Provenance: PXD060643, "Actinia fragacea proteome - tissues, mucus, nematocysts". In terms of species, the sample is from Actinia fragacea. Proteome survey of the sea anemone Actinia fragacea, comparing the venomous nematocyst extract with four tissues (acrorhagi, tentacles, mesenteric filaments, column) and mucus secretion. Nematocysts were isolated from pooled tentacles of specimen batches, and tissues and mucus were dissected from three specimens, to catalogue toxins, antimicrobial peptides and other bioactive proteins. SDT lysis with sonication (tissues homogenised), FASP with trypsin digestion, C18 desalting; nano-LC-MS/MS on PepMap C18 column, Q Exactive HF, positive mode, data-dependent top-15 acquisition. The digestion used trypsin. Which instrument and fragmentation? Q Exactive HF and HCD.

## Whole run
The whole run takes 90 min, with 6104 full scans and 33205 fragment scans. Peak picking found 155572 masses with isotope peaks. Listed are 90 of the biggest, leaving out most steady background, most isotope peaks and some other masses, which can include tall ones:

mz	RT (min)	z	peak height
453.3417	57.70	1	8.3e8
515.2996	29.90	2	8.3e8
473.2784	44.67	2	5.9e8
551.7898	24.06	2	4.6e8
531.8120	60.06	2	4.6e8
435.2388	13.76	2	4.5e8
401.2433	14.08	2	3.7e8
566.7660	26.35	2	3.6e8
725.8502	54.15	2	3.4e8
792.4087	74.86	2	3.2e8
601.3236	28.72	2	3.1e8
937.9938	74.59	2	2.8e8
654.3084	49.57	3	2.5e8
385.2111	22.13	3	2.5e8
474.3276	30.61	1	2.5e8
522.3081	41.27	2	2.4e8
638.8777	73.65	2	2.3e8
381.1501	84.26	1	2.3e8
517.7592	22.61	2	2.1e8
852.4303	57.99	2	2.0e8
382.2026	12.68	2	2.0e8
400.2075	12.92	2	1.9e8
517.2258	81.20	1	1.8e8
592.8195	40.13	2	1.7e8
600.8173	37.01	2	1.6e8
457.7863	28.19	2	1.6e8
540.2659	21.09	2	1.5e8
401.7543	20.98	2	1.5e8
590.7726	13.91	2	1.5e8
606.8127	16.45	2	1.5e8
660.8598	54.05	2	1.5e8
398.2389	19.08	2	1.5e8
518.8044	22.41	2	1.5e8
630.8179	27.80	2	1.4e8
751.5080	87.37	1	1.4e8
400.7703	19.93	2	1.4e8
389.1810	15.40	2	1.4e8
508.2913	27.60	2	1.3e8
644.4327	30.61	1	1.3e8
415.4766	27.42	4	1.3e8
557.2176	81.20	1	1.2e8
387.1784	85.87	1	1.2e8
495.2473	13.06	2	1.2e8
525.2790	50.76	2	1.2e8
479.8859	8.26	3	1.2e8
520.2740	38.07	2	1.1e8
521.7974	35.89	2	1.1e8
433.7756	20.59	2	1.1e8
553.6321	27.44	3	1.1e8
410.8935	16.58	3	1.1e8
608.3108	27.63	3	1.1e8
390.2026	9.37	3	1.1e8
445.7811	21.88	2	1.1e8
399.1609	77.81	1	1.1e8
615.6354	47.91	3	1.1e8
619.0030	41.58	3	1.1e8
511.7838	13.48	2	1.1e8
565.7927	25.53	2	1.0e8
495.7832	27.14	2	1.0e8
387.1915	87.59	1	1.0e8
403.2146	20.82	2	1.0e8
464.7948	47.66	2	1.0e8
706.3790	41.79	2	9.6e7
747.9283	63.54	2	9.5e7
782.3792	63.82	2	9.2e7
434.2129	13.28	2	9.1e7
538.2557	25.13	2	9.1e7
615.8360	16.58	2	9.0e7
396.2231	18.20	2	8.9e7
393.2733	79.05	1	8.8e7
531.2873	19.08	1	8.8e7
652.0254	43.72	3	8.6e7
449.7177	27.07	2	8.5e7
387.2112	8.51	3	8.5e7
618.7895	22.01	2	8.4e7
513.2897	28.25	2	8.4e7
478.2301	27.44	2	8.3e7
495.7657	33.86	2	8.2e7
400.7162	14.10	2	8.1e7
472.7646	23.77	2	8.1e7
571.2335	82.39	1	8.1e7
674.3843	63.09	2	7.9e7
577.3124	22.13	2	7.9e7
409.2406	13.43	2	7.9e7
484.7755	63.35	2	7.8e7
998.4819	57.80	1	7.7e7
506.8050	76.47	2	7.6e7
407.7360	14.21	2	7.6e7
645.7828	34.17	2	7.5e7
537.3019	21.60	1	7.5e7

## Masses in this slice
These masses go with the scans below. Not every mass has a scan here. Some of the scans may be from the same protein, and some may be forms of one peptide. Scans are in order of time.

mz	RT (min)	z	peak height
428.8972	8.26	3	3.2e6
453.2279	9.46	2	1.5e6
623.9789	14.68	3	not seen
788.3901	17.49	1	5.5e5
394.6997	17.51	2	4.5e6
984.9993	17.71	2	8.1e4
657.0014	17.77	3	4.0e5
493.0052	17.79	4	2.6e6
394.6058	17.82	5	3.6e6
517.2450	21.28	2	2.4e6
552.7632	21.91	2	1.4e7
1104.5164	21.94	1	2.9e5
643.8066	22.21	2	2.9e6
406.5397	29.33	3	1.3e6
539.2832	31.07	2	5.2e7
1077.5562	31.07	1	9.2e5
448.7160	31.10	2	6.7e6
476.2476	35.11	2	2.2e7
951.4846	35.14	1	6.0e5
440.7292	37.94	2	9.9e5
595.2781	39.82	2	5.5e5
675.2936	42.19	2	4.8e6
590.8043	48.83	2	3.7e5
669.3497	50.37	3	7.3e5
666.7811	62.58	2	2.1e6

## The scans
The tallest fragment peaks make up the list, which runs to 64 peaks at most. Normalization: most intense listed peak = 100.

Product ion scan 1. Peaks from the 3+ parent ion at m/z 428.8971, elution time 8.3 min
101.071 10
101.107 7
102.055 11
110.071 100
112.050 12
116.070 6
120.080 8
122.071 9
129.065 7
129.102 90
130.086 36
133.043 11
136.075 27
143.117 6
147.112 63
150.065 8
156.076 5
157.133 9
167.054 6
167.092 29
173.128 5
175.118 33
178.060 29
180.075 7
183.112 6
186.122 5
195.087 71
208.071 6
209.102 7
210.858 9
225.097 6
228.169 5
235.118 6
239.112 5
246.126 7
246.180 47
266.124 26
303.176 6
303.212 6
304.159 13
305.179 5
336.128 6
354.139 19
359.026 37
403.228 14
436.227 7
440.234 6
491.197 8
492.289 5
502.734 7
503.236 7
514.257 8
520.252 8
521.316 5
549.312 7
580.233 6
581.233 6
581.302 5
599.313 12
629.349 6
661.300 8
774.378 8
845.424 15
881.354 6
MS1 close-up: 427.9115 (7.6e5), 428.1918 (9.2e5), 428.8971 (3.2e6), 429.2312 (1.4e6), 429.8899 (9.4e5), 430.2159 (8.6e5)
Sequences that fit:
1. GHALGLHHTDVK (99%)
Peak assignments:
* 101.107 = imm. K
* 110.071 = imm. H
* 129.102 = y1-H2O
* 130.086 = y1-NH3
* 147.112 = y1
* 167.092 = a2
* 195.087 = b2
* 209.102 = HA internal
* 228.169 = y2-H2O
* 239.112 = HT internal
* 246.180 = y2
* 266.124 = b3
* 336.128 = HTD-H2O internal
* 354.139 = HTD internal
* 436.227 = b5
* 491.197 = HHTD internal
* 520.252 = b10(2+)
* 521.316 = a6
* 549.312 = b6
* 581.302 = y5-H2O
* 599.313 = y5

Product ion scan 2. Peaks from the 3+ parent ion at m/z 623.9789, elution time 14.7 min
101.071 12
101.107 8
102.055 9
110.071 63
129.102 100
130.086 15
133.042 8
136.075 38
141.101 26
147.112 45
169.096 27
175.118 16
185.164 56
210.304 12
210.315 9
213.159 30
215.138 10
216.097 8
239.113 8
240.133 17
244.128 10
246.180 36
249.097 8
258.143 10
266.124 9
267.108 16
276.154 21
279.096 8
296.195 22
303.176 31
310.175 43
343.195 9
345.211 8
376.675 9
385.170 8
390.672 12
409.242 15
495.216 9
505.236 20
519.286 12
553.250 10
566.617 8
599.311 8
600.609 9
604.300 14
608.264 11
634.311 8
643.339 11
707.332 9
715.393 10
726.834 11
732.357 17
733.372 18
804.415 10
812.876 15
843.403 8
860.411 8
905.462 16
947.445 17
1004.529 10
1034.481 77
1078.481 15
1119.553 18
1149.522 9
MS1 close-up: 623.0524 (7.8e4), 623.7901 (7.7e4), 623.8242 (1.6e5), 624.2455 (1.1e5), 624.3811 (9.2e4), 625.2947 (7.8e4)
Relative to scan 1, the neutral mass is about 585.25 Da heavier. The peaks in common include that scan's y1, y2 and y5. Shifted by that mass, divided by the ion's charge: scan 1's b10(2+) to 812.876 (b15(2+) here).
Sequences that fit:
1. ATHEFGHALGLHHTDVK (65%)
Peak assignments:
* 101.107 = imm. K
* 102.055 = imm. E
* 110.071 = imm. H
* 129.102 = y1-H2O
* 130.086 = y1-NH3
* 147.112 = y1
* 246.180 = y2
* 343.195 = y3-H2O
* 390.672 = b7(2+)
* 566.617 = y15(3+)
* 599.311 = y5
* 812.876 = b15(2+)

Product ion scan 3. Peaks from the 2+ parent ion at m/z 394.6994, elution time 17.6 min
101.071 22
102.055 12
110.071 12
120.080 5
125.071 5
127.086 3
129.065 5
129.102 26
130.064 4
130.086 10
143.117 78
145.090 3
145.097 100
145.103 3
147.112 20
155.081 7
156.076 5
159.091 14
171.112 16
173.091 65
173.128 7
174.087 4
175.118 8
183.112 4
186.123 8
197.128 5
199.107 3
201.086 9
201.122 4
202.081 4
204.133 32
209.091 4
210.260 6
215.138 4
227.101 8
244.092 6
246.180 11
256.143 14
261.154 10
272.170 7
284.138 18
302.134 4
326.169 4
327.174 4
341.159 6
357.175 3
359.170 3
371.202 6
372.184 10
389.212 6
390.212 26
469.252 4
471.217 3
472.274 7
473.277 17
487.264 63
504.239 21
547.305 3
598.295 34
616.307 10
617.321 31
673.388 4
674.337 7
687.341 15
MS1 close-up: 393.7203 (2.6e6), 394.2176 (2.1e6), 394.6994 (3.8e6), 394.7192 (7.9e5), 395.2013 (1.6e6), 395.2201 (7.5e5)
Sequences that fit:
1. TAEPWGK (99%)
Peak assignments:
* 102.055 = imm. E
* 129.102 = y1-H2O
* 130.086 = y1-NH3
* 145.097 = a2
* 147.112 = y1
* 155.081 = b2-H2O
* 159.091 = imm. W
* 173.091 = b2
* 186.123 = y2-H2O
* 199.107 = EP-CO internal
* 201.086 = AE internal
* 204.133 = y2
* 209.091 = EP-H2O internal
* 227.101 = EP internal
* 256.143 = PW-CO internal
* 284.138 = PW internal
* 302.134 = b3
* 341.159 = PWG internal
* 390.212 = y3
* 469.252 = y4-H2O
* 487.264 = y4
* 598.295 = y5-H2O
* 616.307 = y5
* 687.341 = y6

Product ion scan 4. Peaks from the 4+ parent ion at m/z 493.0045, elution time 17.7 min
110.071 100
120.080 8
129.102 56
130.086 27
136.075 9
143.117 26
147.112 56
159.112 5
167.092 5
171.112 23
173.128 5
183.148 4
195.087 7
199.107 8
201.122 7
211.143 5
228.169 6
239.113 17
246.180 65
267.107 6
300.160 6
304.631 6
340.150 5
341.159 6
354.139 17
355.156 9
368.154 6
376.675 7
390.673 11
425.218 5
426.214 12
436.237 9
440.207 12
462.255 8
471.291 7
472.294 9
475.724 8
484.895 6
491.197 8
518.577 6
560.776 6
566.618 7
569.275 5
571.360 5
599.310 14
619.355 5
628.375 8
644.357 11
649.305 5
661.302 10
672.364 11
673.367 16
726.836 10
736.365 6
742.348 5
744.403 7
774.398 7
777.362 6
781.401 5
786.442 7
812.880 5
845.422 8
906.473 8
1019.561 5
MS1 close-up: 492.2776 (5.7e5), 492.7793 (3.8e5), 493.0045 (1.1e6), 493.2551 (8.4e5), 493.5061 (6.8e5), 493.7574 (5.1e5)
Against scan 1, the neutral mass is about 684.32 Da heavier. Recurring here: scan 1's y1, y2 and y5.
Sequences that fit:
1. VATHEFGHALGLHHTDVK (99%)
Peak assignments:
* 110.071 = imm. H
* 120.080 = imm. F
* 129.102 = y1-H2O
* 130.086 = y1-NH3
* 143.117 = a2
* 147.112 = y1
* 167.092 = GH-CO internal
* 171.112 = b2
* 195.087 = GH internal
* 228.169 = y2-H2O
* 239.113 = TH internal
* 246.180 = y2
* 267.107 = HE internal
* 300.160 = y5(2+)
* 354.139 = HTD internal
* 368.154 = THE internal
* 425.218 = y15(4+)
* 440.207 = b8(2+)
* 462.255 = y4
* 475.724 = b9(2+)
* 491.197 = HHTD internal
* 560.776 = b11(2+)
* 566.618 = y15(3+)
* 599.310 = y5
* 736.365 = y6
* 742.348 = b7
* 906.473 = y8
* 1019.561 = y9

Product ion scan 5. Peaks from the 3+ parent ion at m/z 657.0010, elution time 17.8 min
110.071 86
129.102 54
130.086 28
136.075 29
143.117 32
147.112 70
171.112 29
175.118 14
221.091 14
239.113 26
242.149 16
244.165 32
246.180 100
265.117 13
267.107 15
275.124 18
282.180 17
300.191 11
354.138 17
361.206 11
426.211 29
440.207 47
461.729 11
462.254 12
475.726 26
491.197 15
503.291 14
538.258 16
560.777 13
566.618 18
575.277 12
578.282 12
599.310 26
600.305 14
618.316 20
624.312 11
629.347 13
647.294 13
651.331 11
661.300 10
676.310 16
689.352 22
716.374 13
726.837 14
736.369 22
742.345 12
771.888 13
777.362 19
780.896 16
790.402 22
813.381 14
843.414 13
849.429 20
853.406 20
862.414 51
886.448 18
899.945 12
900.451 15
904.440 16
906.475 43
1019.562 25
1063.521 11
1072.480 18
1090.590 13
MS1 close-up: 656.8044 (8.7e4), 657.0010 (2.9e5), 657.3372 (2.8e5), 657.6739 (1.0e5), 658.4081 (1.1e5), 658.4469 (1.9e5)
Same neutral mass as scan 4, at another charge and at about the same time. Recurring here: scan 4's y1, y2, y4, y5, y6, y8, y9 and y15(3+).
Sequences that fit:
1. VATHEFGHALGLHHTDVK (99%)
Peak assignments:
* 110.071 = imm. H
* 129.102 = y1-H2O
* 130.086 = y1-NH3
* 143.117 = a2
* 147.112 = y1
* 171.112 = b2
* 239.113 = TH internal
* 242.149 = ALG internal
* 244.165 = a3
* 246.180 = y2
* 267.107 = HE internal
* 275.124 = HH internal
* 354.138 = HTD internal
* 361.206 = y3
* 440.207 = b8(2+)
* 462.254 = y4
* 475.726 = b9(2+)
* 491.197 = HHTD internal
* 538.258 = b5
* 560.777 = b11(2+)
* 566.618 = y15(3+)
* 599.310 = y5
* 600.305 = y16(3+)
* 651.331 = p-NH3(3+)
* 716.374 = y13(2+)
* 736.369 = y6
* 742.345 = b7
* 771.888 = y14-H2O(2+)
* 780.896 = y14(2+)
* 849.429 = y15(2+)
* 853.406 = b16-H2O(2+)
* 862.414 = b16(2+)
* 899.945 = y16(2+)
* 900.451 = y16(2+)+i
* 906.475 = y8
* 1019.562 = y9
* 1063.521 = b10
* 1090.590 = y10

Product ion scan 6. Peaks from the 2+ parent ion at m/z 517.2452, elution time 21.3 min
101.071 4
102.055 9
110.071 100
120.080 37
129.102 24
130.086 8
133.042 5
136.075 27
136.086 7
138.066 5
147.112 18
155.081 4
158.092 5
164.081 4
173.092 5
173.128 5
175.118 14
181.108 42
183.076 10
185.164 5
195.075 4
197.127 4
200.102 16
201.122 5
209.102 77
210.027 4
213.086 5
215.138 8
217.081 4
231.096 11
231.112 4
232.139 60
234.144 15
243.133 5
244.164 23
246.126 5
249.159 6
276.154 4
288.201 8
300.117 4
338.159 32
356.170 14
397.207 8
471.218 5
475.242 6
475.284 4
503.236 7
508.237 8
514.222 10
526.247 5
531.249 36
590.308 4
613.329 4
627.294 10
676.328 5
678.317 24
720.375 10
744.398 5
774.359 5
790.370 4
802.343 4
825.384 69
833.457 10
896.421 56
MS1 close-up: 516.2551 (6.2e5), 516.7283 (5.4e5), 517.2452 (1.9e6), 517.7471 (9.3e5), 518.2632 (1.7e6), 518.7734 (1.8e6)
Sequences that fit:
1. HAFFPSDGR (99%)
Peak assignments:
* 110.071 = imm. H
* 120.080 = imm. F
* 158.092 = y1-NH3
* 175.118 = y1
* 181.108 = a2
* 209.102 = b2
* 232.139 = y2
* 300.117 = PSD internal
* 338.159 = b3-H2O
* 356.170 = b3
* 475.242 = a4
* 503.236 = b4
* 508.237 = p-H2O(2+)
* 514.222 = y5-NH3
* 531.249 = y5
* 678.317 = y6
* 802.343 = b7
* 825.384 = y7
* 896.421 = y8

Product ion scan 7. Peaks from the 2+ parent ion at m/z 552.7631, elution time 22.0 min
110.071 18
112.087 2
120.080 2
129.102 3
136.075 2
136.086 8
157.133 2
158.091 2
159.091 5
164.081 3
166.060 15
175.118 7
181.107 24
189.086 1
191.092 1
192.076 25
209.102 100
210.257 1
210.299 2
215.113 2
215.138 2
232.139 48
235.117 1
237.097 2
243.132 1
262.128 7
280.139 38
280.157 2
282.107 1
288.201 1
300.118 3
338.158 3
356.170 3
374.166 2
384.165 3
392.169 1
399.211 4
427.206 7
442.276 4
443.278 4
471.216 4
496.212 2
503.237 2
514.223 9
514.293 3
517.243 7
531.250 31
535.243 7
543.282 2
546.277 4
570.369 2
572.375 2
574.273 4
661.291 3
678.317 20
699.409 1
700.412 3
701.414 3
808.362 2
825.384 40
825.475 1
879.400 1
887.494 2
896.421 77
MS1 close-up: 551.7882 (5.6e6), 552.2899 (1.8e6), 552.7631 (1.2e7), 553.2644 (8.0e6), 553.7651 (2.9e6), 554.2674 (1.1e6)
Against scan 6, the neutral mass is about 71.04 Da heavier. Recurring here: scan 6's y1, y2, y5, y6, y7 and y8. Shifted by that mass: scan 6's b2 to 280.139 (b3 here), b3 to 427.206 (b4 here), b4 to 574.273 (b5 here).
Sequences that fit:
1. AHAFFPSDGR (99%)
Peak assignments:
* 110.071 = imm. H
* 112.087 = imm. R-NH3
* 120.080 = imm. F
* 158.091 = y1-NH3
* 175.118 = y1
* 181.107 = a2
* 191.092 = b2-H2O
* 209.102 = b2
* 215.113 = y2-NH3
* 232.139 = y2
* 262.128 = b3-H2O
* 280.139 = b3
* 282.107 = PSD-H2O internal
* 300.118 = PSD internal
* 356.170 = HAF internal
* 399.211 = a4
* 427.206 = b4
* 503.237 = HAFF internal
* 514.223 = y5-NH3
* 517.243 = y9(2+)
* 531.250 = y5
* 546.277 = a5
* 574.273 = b5
* 661.291 = y6-NH3
* 678.317 = y6
* 808.362 = y7-NH3
* 825.384 = y7
* 879.400 = y8-NH3
* 896.421 = y8

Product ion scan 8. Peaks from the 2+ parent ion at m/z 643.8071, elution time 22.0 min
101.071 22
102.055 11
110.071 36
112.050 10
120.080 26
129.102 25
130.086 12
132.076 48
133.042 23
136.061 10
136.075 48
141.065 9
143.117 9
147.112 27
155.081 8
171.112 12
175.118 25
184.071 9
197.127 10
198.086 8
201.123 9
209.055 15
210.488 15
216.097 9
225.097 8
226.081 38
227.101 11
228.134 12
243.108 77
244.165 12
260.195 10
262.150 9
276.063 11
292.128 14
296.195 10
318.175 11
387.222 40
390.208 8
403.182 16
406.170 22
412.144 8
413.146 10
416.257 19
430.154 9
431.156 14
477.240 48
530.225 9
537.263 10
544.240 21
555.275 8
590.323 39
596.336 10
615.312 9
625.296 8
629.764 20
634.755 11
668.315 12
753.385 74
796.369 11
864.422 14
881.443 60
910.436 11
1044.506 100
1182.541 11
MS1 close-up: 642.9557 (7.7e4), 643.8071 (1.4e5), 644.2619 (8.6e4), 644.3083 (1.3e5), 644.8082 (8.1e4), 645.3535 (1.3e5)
Sequences that fit:
1. NQYQYISQSR (99%)
Peak assignments:
* 101.071 = imm. Q
* 136.075 = imm. Y
* 175.118 = y1
* 198.086 = SQ-H2O internal
* 201.123 = IS internal
* 216.097 = SQ internal
* 225.097 = b2-H2O
* 226.081 = b2-NH3
* 243.108 = b2
* 262.150 = y2
* 292.128 = QY internal
* 390.208 = y3
* 406.170 = b3
* 477.240 = y4
* 590.323 = y5
* 753.385 = y6
* 864.422 = y7-NH3
* 881.443 = y7
* 1044.506 = y8

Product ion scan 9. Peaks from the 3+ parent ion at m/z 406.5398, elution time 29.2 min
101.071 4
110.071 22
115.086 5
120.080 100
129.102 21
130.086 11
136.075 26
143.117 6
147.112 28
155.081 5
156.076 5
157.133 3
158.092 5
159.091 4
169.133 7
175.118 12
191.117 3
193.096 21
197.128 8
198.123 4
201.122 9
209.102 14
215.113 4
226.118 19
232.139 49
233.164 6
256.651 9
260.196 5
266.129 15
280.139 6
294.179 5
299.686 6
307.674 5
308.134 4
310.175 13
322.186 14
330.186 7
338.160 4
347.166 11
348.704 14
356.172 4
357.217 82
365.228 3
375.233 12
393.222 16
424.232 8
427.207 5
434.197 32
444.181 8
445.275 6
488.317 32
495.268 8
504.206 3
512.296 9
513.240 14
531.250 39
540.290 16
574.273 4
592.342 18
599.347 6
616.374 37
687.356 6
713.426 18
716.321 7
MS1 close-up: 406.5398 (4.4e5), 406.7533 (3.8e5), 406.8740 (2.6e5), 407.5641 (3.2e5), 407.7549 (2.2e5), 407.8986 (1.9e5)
Compared with scan 7, this peptide measures about 113.09 Da heavier. Shared peaks include scan 7's y1, y2 and y5. Moved by the same mass: scan 7's b2 to 322.186 (b3 here), b3 to 393.222 (b4 here), b4 to 540.290 (b5 here), b5 to 687.356 (b6 here).
Sequences that fit:
1. LAHAFFPSDGR (99%)
Peak assignments:
* 110.071 = imm. H
* 120.080 = imm. F
* 157.133 = a2
* 158.092 = y1-NH3
* 175.118 = y1
* 215.113 = y2-NH3
* 232.139 = y2
* 266.129 = y5(2+)
* 280.139 = AHA internal
* 322.186 = b3
* 347.166 = y3
* 356.172 = HAF internal
* 365.228 = a4
* 393.222 = b4
* 427.207 = AHAF internal
* 434.197 = y4
* 512.296 = a5
* 513.240 = y5-H2O
* 531.250 = y5
* 540.290 = b5
* 687.356 = b6

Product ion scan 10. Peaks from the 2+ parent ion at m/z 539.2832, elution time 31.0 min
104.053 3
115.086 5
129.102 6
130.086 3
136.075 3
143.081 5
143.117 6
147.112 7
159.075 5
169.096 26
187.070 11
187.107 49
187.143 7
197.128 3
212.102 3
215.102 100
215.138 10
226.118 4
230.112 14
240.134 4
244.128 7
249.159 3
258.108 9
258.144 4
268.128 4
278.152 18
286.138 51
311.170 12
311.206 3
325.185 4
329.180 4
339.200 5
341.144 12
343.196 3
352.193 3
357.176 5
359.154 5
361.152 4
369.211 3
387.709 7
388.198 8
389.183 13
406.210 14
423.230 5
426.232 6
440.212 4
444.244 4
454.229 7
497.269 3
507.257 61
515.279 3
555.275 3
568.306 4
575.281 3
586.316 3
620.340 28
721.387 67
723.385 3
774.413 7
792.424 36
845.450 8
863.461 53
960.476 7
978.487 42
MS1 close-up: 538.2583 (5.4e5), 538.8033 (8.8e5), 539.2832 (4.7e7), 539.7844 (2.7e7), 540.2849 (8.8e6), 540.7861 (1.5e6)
Sequences that fit:
1. VDAATITQMK (99%)
Peak assignments:
* 104.053 = imm. M
* 115.086 = AA-CO internal
* 129.102 = y1-H2O
* 130.086 = y1-NH3
* 143.081 = AA internal
* 147.112 = y1
* 159.075 = DA-CO internal
* 187.070 = DA internal
* 187.107 = a2
* 187.143 = TI-CO internal
* 197.128 = TI-H2O internal
* 212.102 = TQ-H2O internal
* 215.102 = b2
* 215.138 = TI internal
* 226.118 = AAT-H2O internal
* 230.112 = TQ internal
* 244.128 = AAT internal
* 258.108 = DAA internal
* 258.144 = a3
* 268.128 = b3-H2O
* 278.152 = y2
* 286.138 = b3
* 325.185 = ITQ-H2O internal
* 329.180 = a4
* 343.196 = ITQ internal
* 352.193 = y6-H2O(2+)
* 357.176 = b4
* 359.154 = DAAT internal
* 361.152 = TQM internal
* 387.709 = y7-H2O(2+)
* 388.198 = y3-H2O
* 389.183 = y3-NH3
* 406.210 = y3
* 423.230 = y8-H2O(2+)
* 440.212 = b5-H2O
* 444.244 = TITQ internal
* 507.257 = y4
* 620.340 = y5
* 721.387 = y6
* 774.413 = y7-H2O
* 792.424 = y7
* 845.450 = y8-H2O
* 863.461 = y8
* 960.476 = y9-H2O
* 978.487 = y9

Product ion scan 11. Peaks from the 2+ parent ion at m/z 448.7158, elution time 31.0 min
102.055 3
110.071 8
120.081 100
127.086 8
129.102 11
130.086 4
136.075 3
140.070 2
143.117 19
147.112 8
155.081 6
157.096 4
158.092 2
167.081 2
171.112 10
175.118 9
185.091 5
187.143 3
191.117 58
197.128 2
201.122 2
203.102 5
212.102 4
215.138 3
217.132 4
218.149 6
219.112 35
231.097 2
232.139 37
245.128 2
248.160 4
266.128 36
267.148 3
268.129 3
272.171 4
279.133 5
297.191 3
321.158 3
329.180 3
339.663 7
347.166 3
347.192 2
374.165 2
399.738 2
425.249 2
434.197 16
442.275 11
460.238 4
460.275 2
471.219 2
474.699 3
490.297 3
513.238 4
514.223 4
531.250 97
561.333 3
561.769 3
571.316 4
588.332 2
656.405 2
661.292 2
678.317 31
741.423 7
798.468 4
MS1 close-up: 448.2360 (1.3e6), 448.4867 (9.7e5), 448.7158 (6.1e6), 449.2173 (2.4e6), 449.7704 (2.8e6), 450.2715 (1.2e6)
Against scan 6, the neutral mass is about 137.06 Da lighter. Shared peaks include that scan's y1, y2, y5 and y6. Moved by the same mass: scan 6's b3 to 219.112 (b2 here).
Sequences that fit:
1. AFFPSDGR (99%)
Peak assignments:
* 120.081 = imm. F
* 157.096 = PS-CO internal
* 158.092 = y1-NH3
* 167.081 = PS-H2O internal
* 175.118 = y1
* 185.091 = PS internal
* 191.117 = a2
* 217.132 = FP-CO internal
* 219.112 = b2
* 232.139 = y2
* 245.128 = FP internal
* 266.128 = y5(2+)
* 339.663 = y6(2+)
* 347.166 = y3
* 434.197 = y4
* 513.238 = y5-H2O
* 514.223 = y5-NH3
* 531.250 = y5
* 661.292 = y6-NH3
* 678.317 = y6

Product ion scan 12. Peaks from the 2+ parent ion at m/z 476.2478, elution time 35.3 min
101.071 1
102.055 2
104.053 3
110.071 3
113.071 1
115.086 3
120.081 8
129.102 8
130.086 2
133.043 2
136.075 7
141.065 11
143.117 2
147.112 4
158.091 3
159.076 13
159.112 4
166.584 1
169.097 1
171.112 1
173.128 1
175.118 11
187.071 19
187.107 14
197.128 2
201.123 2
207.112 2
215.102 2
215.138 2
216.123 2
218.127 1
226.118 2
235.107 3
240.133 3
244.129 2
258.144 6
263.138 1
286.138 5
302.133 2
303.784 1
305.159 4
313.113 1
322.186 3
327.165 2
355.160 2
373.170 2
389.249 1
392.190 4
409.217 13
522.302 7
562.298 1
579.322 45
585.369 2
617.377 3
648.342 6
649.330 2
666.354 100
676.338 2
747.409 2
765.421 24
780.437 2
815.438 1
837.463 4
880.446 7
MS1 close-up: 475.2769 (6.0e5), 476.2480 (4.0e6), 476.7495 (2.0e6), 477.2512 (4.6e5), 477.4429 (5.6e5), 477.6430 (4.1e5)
Sequences that fit:
1. ADVSGLSFR (99%)
Peak assignments:
* 120.081 = imm. F
* 143.117 = GL-CO internal
* 158.091 = y1-NH3
* 159.076 = a2
* 159.112 = VS-CO internal
* 169.097 = VS-H2O internal
* 171.112 = GL internal
* 173.128 = LS-CO internal
* 175.118 = y1
* 187.071 = b2
* 187.107 = VS internal
* 201.123 = LS internal
* 207.112 = SF-CO internal
* 215.102 = DV internal
* 226.118 = VSG-H2O internal
* 235.107 = SF internal
* 244.129 = VSG internal
* 258.144 = a3
* 286.138 = b3
* 302.133 = DVS internal
* 305.159 = y2-NH3
* 322.186 = y2
* 355.160 = b4-H2O
* 373.170 = b4
* 392.190 = y3-NH3
* 409.217 = y3
* 522.302 = y4
* 562.298 = y5-NH3
* 579.322 = y5
* 648.342 = y6-H2O
* 649.330 = y6-NH3
* 666.354 = y6
* 747.409 = y7-H2O
* 765.421 = y7
* 880.446 = y8

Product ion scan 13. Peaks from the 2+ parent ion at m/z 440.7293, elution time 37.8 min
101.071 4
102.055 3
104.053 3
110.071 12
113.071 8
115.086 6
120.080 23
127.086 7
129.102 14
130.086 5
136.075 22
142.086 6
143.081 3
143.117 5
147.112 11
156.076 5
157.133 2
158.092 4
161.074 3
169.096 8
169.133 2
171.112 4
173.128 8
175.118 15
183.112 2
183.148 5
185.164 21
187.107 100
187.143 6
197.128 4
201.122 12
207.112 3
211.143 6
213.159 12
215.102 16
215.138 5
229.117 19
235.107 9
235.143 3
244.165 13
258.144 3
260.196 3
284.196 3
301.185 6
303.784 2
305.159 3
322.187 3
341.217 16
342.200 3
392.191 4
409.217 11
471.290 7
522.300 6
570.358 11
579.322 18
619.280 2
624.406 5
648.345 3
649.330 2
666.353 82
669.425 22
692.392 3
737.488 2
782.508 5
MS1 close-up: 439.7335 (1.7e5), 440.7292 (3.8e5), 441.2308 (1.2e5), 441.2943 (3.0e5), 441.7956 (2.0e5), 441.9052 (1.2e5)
Relative to scan 12, this peptide measures about 71.04 Da lighter. The peaks in common include that scan's y1, y2, y3, y4, y5 and y6. Shifted by that mass: scan 12's b3 to 215.102 (b2 here).
Sequences that fit:
1. DVSGLSFR (99%)
Peak assignments:
* 120.080 = imm. F
* 143.117 = GL-CO internal
* 158.092 = y1-NH3
* 171.112 = GL internal
* 173.128 = LS-CO internal
* 175.118 = y1
* 183.112 = LS-H2O internal
* 187.107 = a2
* 201.122 = LS internal
* 207.112 = SF-CO internal
* 215.102 = b2
* 235.107 = SF internal
* 258.144 = SGL internal
* 305.159 = y2-NH3
* 322.187 = y2
* 392.191 = y3-NH3
* 409.217 = y3
* 522.300 = y4
* 579.322 = y5
* 648.345 = y6-H2O
* 649.330 = y6-NH3
* 666.353 = y6

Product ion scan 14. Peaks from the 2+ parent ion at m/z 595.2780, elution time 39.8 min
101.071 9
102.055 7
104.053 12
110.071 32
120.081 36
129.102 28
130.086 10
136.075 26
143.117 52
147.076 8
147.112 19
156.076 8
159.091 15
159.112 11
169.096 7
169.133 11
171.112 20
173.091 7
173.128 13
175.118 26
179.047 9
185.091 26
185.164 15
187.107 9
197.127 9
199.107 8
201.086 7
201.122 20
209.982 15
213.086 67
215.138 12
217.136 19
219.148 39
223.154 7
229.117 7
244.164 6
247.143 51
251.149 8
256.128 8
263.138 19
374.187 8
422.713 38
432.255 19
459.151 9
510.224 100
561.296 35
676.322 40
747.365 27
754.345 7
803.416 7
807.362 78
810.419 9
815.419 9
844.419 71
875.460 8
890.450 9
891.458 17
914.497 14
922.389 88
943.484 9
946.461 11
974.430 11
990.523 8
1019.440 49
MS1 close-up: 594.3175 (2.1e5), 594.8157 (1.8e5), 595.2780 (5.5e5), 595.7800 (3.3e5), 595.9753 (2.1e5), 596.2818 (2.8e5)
Sequences that fit:
1. GLPDMDESGLR (99%)
Peak assignments:
* 102.055 = imm. E
* 104.053 = imm. M
* 143.117 = a2
* 171.112 = b2
* 175.118 = y1
* 432.255 = y4
* 459.151 = PDMD internal
* 510.224 = y9(2+)
* 561.296 = y5
* 676.322 = y6
* 807.362 = y7
* 922.389 = y8
* 1019.440 = y9

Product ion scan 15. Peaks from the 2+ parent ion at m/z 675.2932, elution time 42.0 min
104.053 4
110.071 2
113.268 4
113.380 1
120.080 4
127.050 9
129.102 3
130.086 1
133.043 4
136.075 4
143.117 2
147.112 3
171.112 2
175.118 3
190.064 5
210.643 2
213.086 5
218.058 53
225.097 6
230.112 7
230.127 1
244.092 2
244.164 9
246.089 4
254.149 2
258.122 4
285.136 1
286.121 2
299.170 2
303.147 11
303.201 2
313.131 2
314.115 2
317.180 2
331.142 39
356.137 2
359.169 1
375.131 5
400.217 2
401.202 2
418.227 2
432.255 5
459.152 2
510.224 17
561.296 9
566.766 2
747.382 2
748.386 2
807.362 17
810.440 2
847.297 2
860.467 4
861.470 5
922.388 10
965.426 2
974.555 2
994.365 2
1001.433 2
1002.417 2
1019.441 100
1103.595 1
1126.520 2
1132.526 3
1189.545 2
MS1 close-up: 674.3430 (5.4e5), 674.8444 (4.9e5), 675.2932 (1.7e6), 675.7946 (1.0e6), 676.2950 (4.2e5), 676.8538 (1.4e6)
Compared with scan 14, the neutral mass is about 160.03 Da heavier. Shared peaks include scan 14's y1, y4, y5, y7, y8, y9 and y9(2+). Shifted by that mass: scan 14's b2 to 331.142 (b3 here).
Sequences that fit:
1. C(+57.02)GLPDMDESGLR (99%)
Peak assignments:
* 104.053 = imm. M
* 133.043 = a1
* 143.117 = GL-CO internal
* 171.112 = GL internal
* 175.118 = y1
* 190.064 = a2
* 213.086 = PD internal
* 218.058 = b2
* 303.147 = a3
* 313.131 = b3-H2O
* 331.142 = b3
* 432.255 = y4
* 459.152 = PDMD internal
* 510.224 = y9(2+)
* 561.296 = y5
* 566.766 = y10(2+)
* 807.362 = y7
* 922.388 = y8
* 1001.433 = y9-H2O
* 1002.417 = y9-NH3
* 1019.441 = y9
* 1132.526 = y10
* 1189.545 = y11

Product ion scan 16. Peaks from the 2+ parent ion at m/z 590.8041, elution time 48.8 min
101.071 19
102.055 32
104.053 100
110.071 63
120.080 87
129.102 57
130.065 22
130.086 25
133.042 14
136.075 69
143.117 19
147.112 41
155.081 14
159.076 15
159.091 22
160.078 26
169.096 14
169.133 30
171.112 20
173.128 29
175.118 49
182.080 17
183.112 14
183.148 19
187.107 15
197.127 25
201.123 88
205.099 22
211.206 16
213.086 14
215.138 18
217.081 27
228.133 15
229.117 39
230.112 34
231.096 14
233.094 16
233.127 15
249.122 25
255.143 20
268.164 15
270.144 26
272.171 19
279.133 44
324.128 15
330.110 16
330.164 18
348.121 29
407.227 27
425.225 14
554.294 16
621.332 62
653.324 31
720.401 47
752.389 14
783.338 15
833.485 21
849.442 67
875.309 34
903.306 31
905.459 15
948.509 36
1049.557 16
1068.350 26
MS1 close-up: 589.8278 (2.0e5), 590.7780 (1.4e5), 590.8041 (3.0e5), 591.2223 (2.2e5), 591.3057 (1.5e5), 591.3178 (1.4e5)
Sequences that fit:
1. MTDLVSYVPR (99%)
Peak assignments:
* 104.053 = imm. M
* 136.075 = imm. Y
* 175.118 = y1
* 205.099 = a2
* 233.094 = b2
* 255.143 = y2-NH3
* 272.171 = y2
* 330.110 = b3-H2O
* 330.164 = TDL internal
* 348.121 = b3
* 621.332 = y5
* 720.401 = y6
* 833.485 = y7
* 948.509 = y8
* 1049.557 = y9

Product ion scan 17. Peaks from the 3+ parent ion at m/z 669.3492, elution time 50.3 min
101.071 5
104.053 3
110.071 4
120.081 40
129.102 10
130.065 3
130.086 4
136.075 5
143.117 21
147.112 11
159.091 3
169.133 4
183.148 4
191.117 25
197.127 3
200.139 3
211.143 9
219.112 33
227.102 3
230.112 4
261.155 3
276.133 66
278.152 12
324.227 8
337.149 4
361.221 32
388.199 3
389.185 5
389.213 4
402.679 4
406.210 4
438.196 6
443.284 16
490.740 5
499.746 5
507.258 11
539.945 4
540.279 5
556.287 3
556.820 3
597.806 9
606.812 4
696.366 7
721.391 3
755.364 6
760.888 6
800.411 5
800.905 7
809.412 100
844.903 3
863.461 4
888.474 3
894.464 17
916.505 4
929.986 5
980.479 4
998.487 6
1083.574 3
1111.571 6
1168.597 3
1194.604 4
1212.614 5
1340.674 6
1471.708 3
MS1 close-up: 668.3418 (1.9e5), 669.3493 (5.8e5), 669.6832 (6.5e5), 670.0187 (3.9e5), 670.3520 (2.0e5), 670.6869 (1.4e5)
Compared with scan 10, the neutral mass is about 928.47 Da heavier. Shared peaks include scan 10's y1, y2, y3, y4, y6 and y8.
Sequences that fit:
1. FAGIPETGRVDAATITQMK (99%)
Peak assignments:
* 101.071 = imm. Q
* 104.053 = imm. M
* 120.081 = imm. F
* 129.102 = y1-H2O
* 130.086 = y1-NH3
* 147.112 = y1
* 183.148 = IP-CO internal
* 191.117 = a2
* 211.143 = IP internal
* 219.112 = b2
* 227.102 = PE internal
* 230.112 = TQ internal
* 276.133 = b3
* 278.152 = y2
* 361.221 = a4
* 388.199 = y7-NH3(2+)
* 389.185 = y3-NH3
* 389.213 = b4
* 406.210 = y3
* 507.258 = y4
* 696.366 = y13(2+)
* 721.391 = y6
* 755.364 = b8-H2O
* 760.888 = y14(2+)
* 800.411 = y15-H2O(2+)
* 800.905 = y15-H2O(2+)+i
* 809.412 = y15(2+)
* 863.461 = y8
* 894.464 = y17(2+)
* 929.986 = y18(2+)

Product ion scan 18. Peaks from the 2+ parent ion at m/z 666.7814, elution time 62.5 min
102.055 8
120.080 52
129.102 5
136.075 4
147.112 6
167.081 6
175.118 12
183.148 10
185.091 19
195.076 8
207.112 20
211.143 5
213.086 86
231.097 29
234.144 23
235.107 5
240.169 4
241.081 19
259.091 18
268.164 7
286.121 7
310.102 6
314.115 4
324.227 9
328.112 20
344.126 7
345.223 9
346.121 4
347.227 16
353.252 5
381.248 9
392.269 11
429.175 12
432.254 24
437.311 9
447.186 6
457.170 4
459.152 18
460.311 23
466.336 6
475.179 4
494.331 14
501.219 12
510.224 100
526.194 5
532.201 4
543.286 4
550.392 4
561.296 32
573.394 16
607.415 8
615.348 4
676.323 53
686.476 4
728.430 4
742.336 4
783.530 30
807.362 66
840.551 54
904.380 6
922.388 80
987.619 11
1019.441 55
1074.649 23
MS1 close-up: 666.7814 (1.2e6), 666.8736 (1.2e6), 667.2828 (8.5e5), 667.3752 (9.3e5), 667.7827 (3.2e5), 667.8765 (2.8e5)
Compared with scan 15, the neutral mass is about 17.02 Da lighter. Shared peaks include that scan's y1, y4, y5, y7, y8, y9 and y9(2+). Moved by the same mass: that scan's b3 to 314.115.
Sequences that fit:
1. C(+39.99)GLPDMDESGLR (70%)
Peak assignments:
* 102.055 = imm. E
* 175.118 = y1
* 183.148 = LP-CO internal
* 185.091 = PD-CO internal
* 211.143 = LP internal
* 213.086 = PD internal
* 268.164 = GLP internal
* 286.121 = a3
* 314.115 = b3
* 344.126 = PDM internal
* 345.223 = y3
* 432.254 = y4
* 459.152 = PDMD internal
* 501.219 = y9-H2O(2+)
* 510.224 = y9(2+)
* 526.194 = b5
* 543.286 = y5-H2O
* 561.296 = y5
* 676.323 = y6
* 807.362 = y7
* 904.380 = y8-H2O
* 922.388 = y8
* 1019.441 = y9

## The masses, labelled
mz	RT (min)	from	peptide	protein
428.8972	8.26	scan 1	GHALGLHHTDVK	50 kDa hatching enzyme-like (A0A6P8HHB5)
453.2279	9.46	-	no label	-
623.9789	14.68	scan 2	ATHEFGHALGLHHTDVK (uncertain)	50 kDa hatching enzyme-like (A0A6P8HHB5), if the peptide is right
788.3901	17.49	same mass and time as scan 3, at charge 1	TAEPWGK	50 kDa hatching enzyme-like (A0A6P8HHB5)
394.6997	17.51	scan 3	TAEPWGK	50 kDa hatching enzyme-like (A0A6P8HHB5)
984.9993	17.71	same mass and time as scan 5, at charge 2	VATHEFGHALGLHHTDVK	50 kDa hatching enzyme-like (A0A6P8HHB5)
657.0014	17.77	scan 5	VATHEFGHALGLHHTDVK	50 kDa hatching enzyme-like (A0A6P8HHB5)
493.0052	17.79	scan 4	VATHEFGHALGLHHTDVK	50 kDa hatching enzyme-like (A0A6P8HHB5)
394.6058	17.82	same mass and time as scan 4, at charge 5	VATHEFGHALGLHHTDVK	50 kDa hatching enzyme-like (A0A6P8HHB5)
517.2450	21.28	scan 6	HAFFPSDGR	50 kDa hatching enzyme-like (A0A6P8HHB5)
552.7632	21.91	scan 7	AHAFFPSDGR	50 kDa hatching enzyme-like (A0A6P8HHB5)
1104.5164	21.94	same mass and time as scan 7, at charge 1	AHAFFPSDGR	50 kDa hatching enzyme-like (A0A6P8HHB5)
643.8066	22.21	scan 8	NQYQYISQSR	50 kDa hatching enzyme-like (A0A6P8HHB5)
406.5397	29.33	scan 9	LAHAFFPSDGR	50 kDa hatching enzyme-like (A0A6P8HHB5)
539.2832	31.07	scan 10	VDAATITQMK	50 kDa hatching enzyme-like (A0A6P8HHB5)
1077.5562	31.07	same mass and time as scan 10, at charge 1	VDAATITQMK	50 kDa hatching enzyme-like (A0A6P8HHB5)
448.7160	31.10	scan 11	AFFPSDGR	50 kDa hatching enzyme-like (A0A6P8HHB5)
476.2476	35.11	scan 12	ADVSGLSFR	50 kDa hatching enzyme-like (A0A6P8HHB5)
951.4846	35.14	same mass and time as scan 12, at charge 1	ADVSGLSFR	50 kDa hatching enzyme-like (A0A6P8HHB5)
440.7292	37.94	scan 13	DVSGLSFR	50 kDa hatching enzyme-like (A0A6P8HHB5)
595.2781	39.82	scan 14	GLPDMDESGLR	50 kDa hatching enzyme-like (A0A6P8HHB5)
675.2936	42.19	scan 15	C(+57.02)GLPDMDESGLR	50 kDa hatching enzyme-like (A0A6P8HHB5)
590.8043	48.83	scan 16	MTDLVSYVPR	Ribokinase (A0A6P8HC99)
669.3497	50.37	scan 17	FAGIPETGRVDAATITQMK	50 kDa hatching enzyme-like (A0A6P8HHB5)
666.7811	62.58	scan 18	C(+39.99)GLPDMDESGLR (uncertain)	50 kDa hatching enzyme-like (A0A6P8HHB5), if the peptide is right

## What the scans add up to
- Scans 1, 3, 4, 5, 6, 7, 8, 9, 10, 11, 12, 13, 14, 15 and 17: 14 peptides of 50 kDa hatching enzyme-like (LOC116289243, A0A6P8HHB5, Actinia tenebrosa). These scans cover residues 30-39, 55-73, 77-88, 94-100, 130-138, 177-187 and 209-226 of its 307 residues. Scans 2 and 18 may belong here too.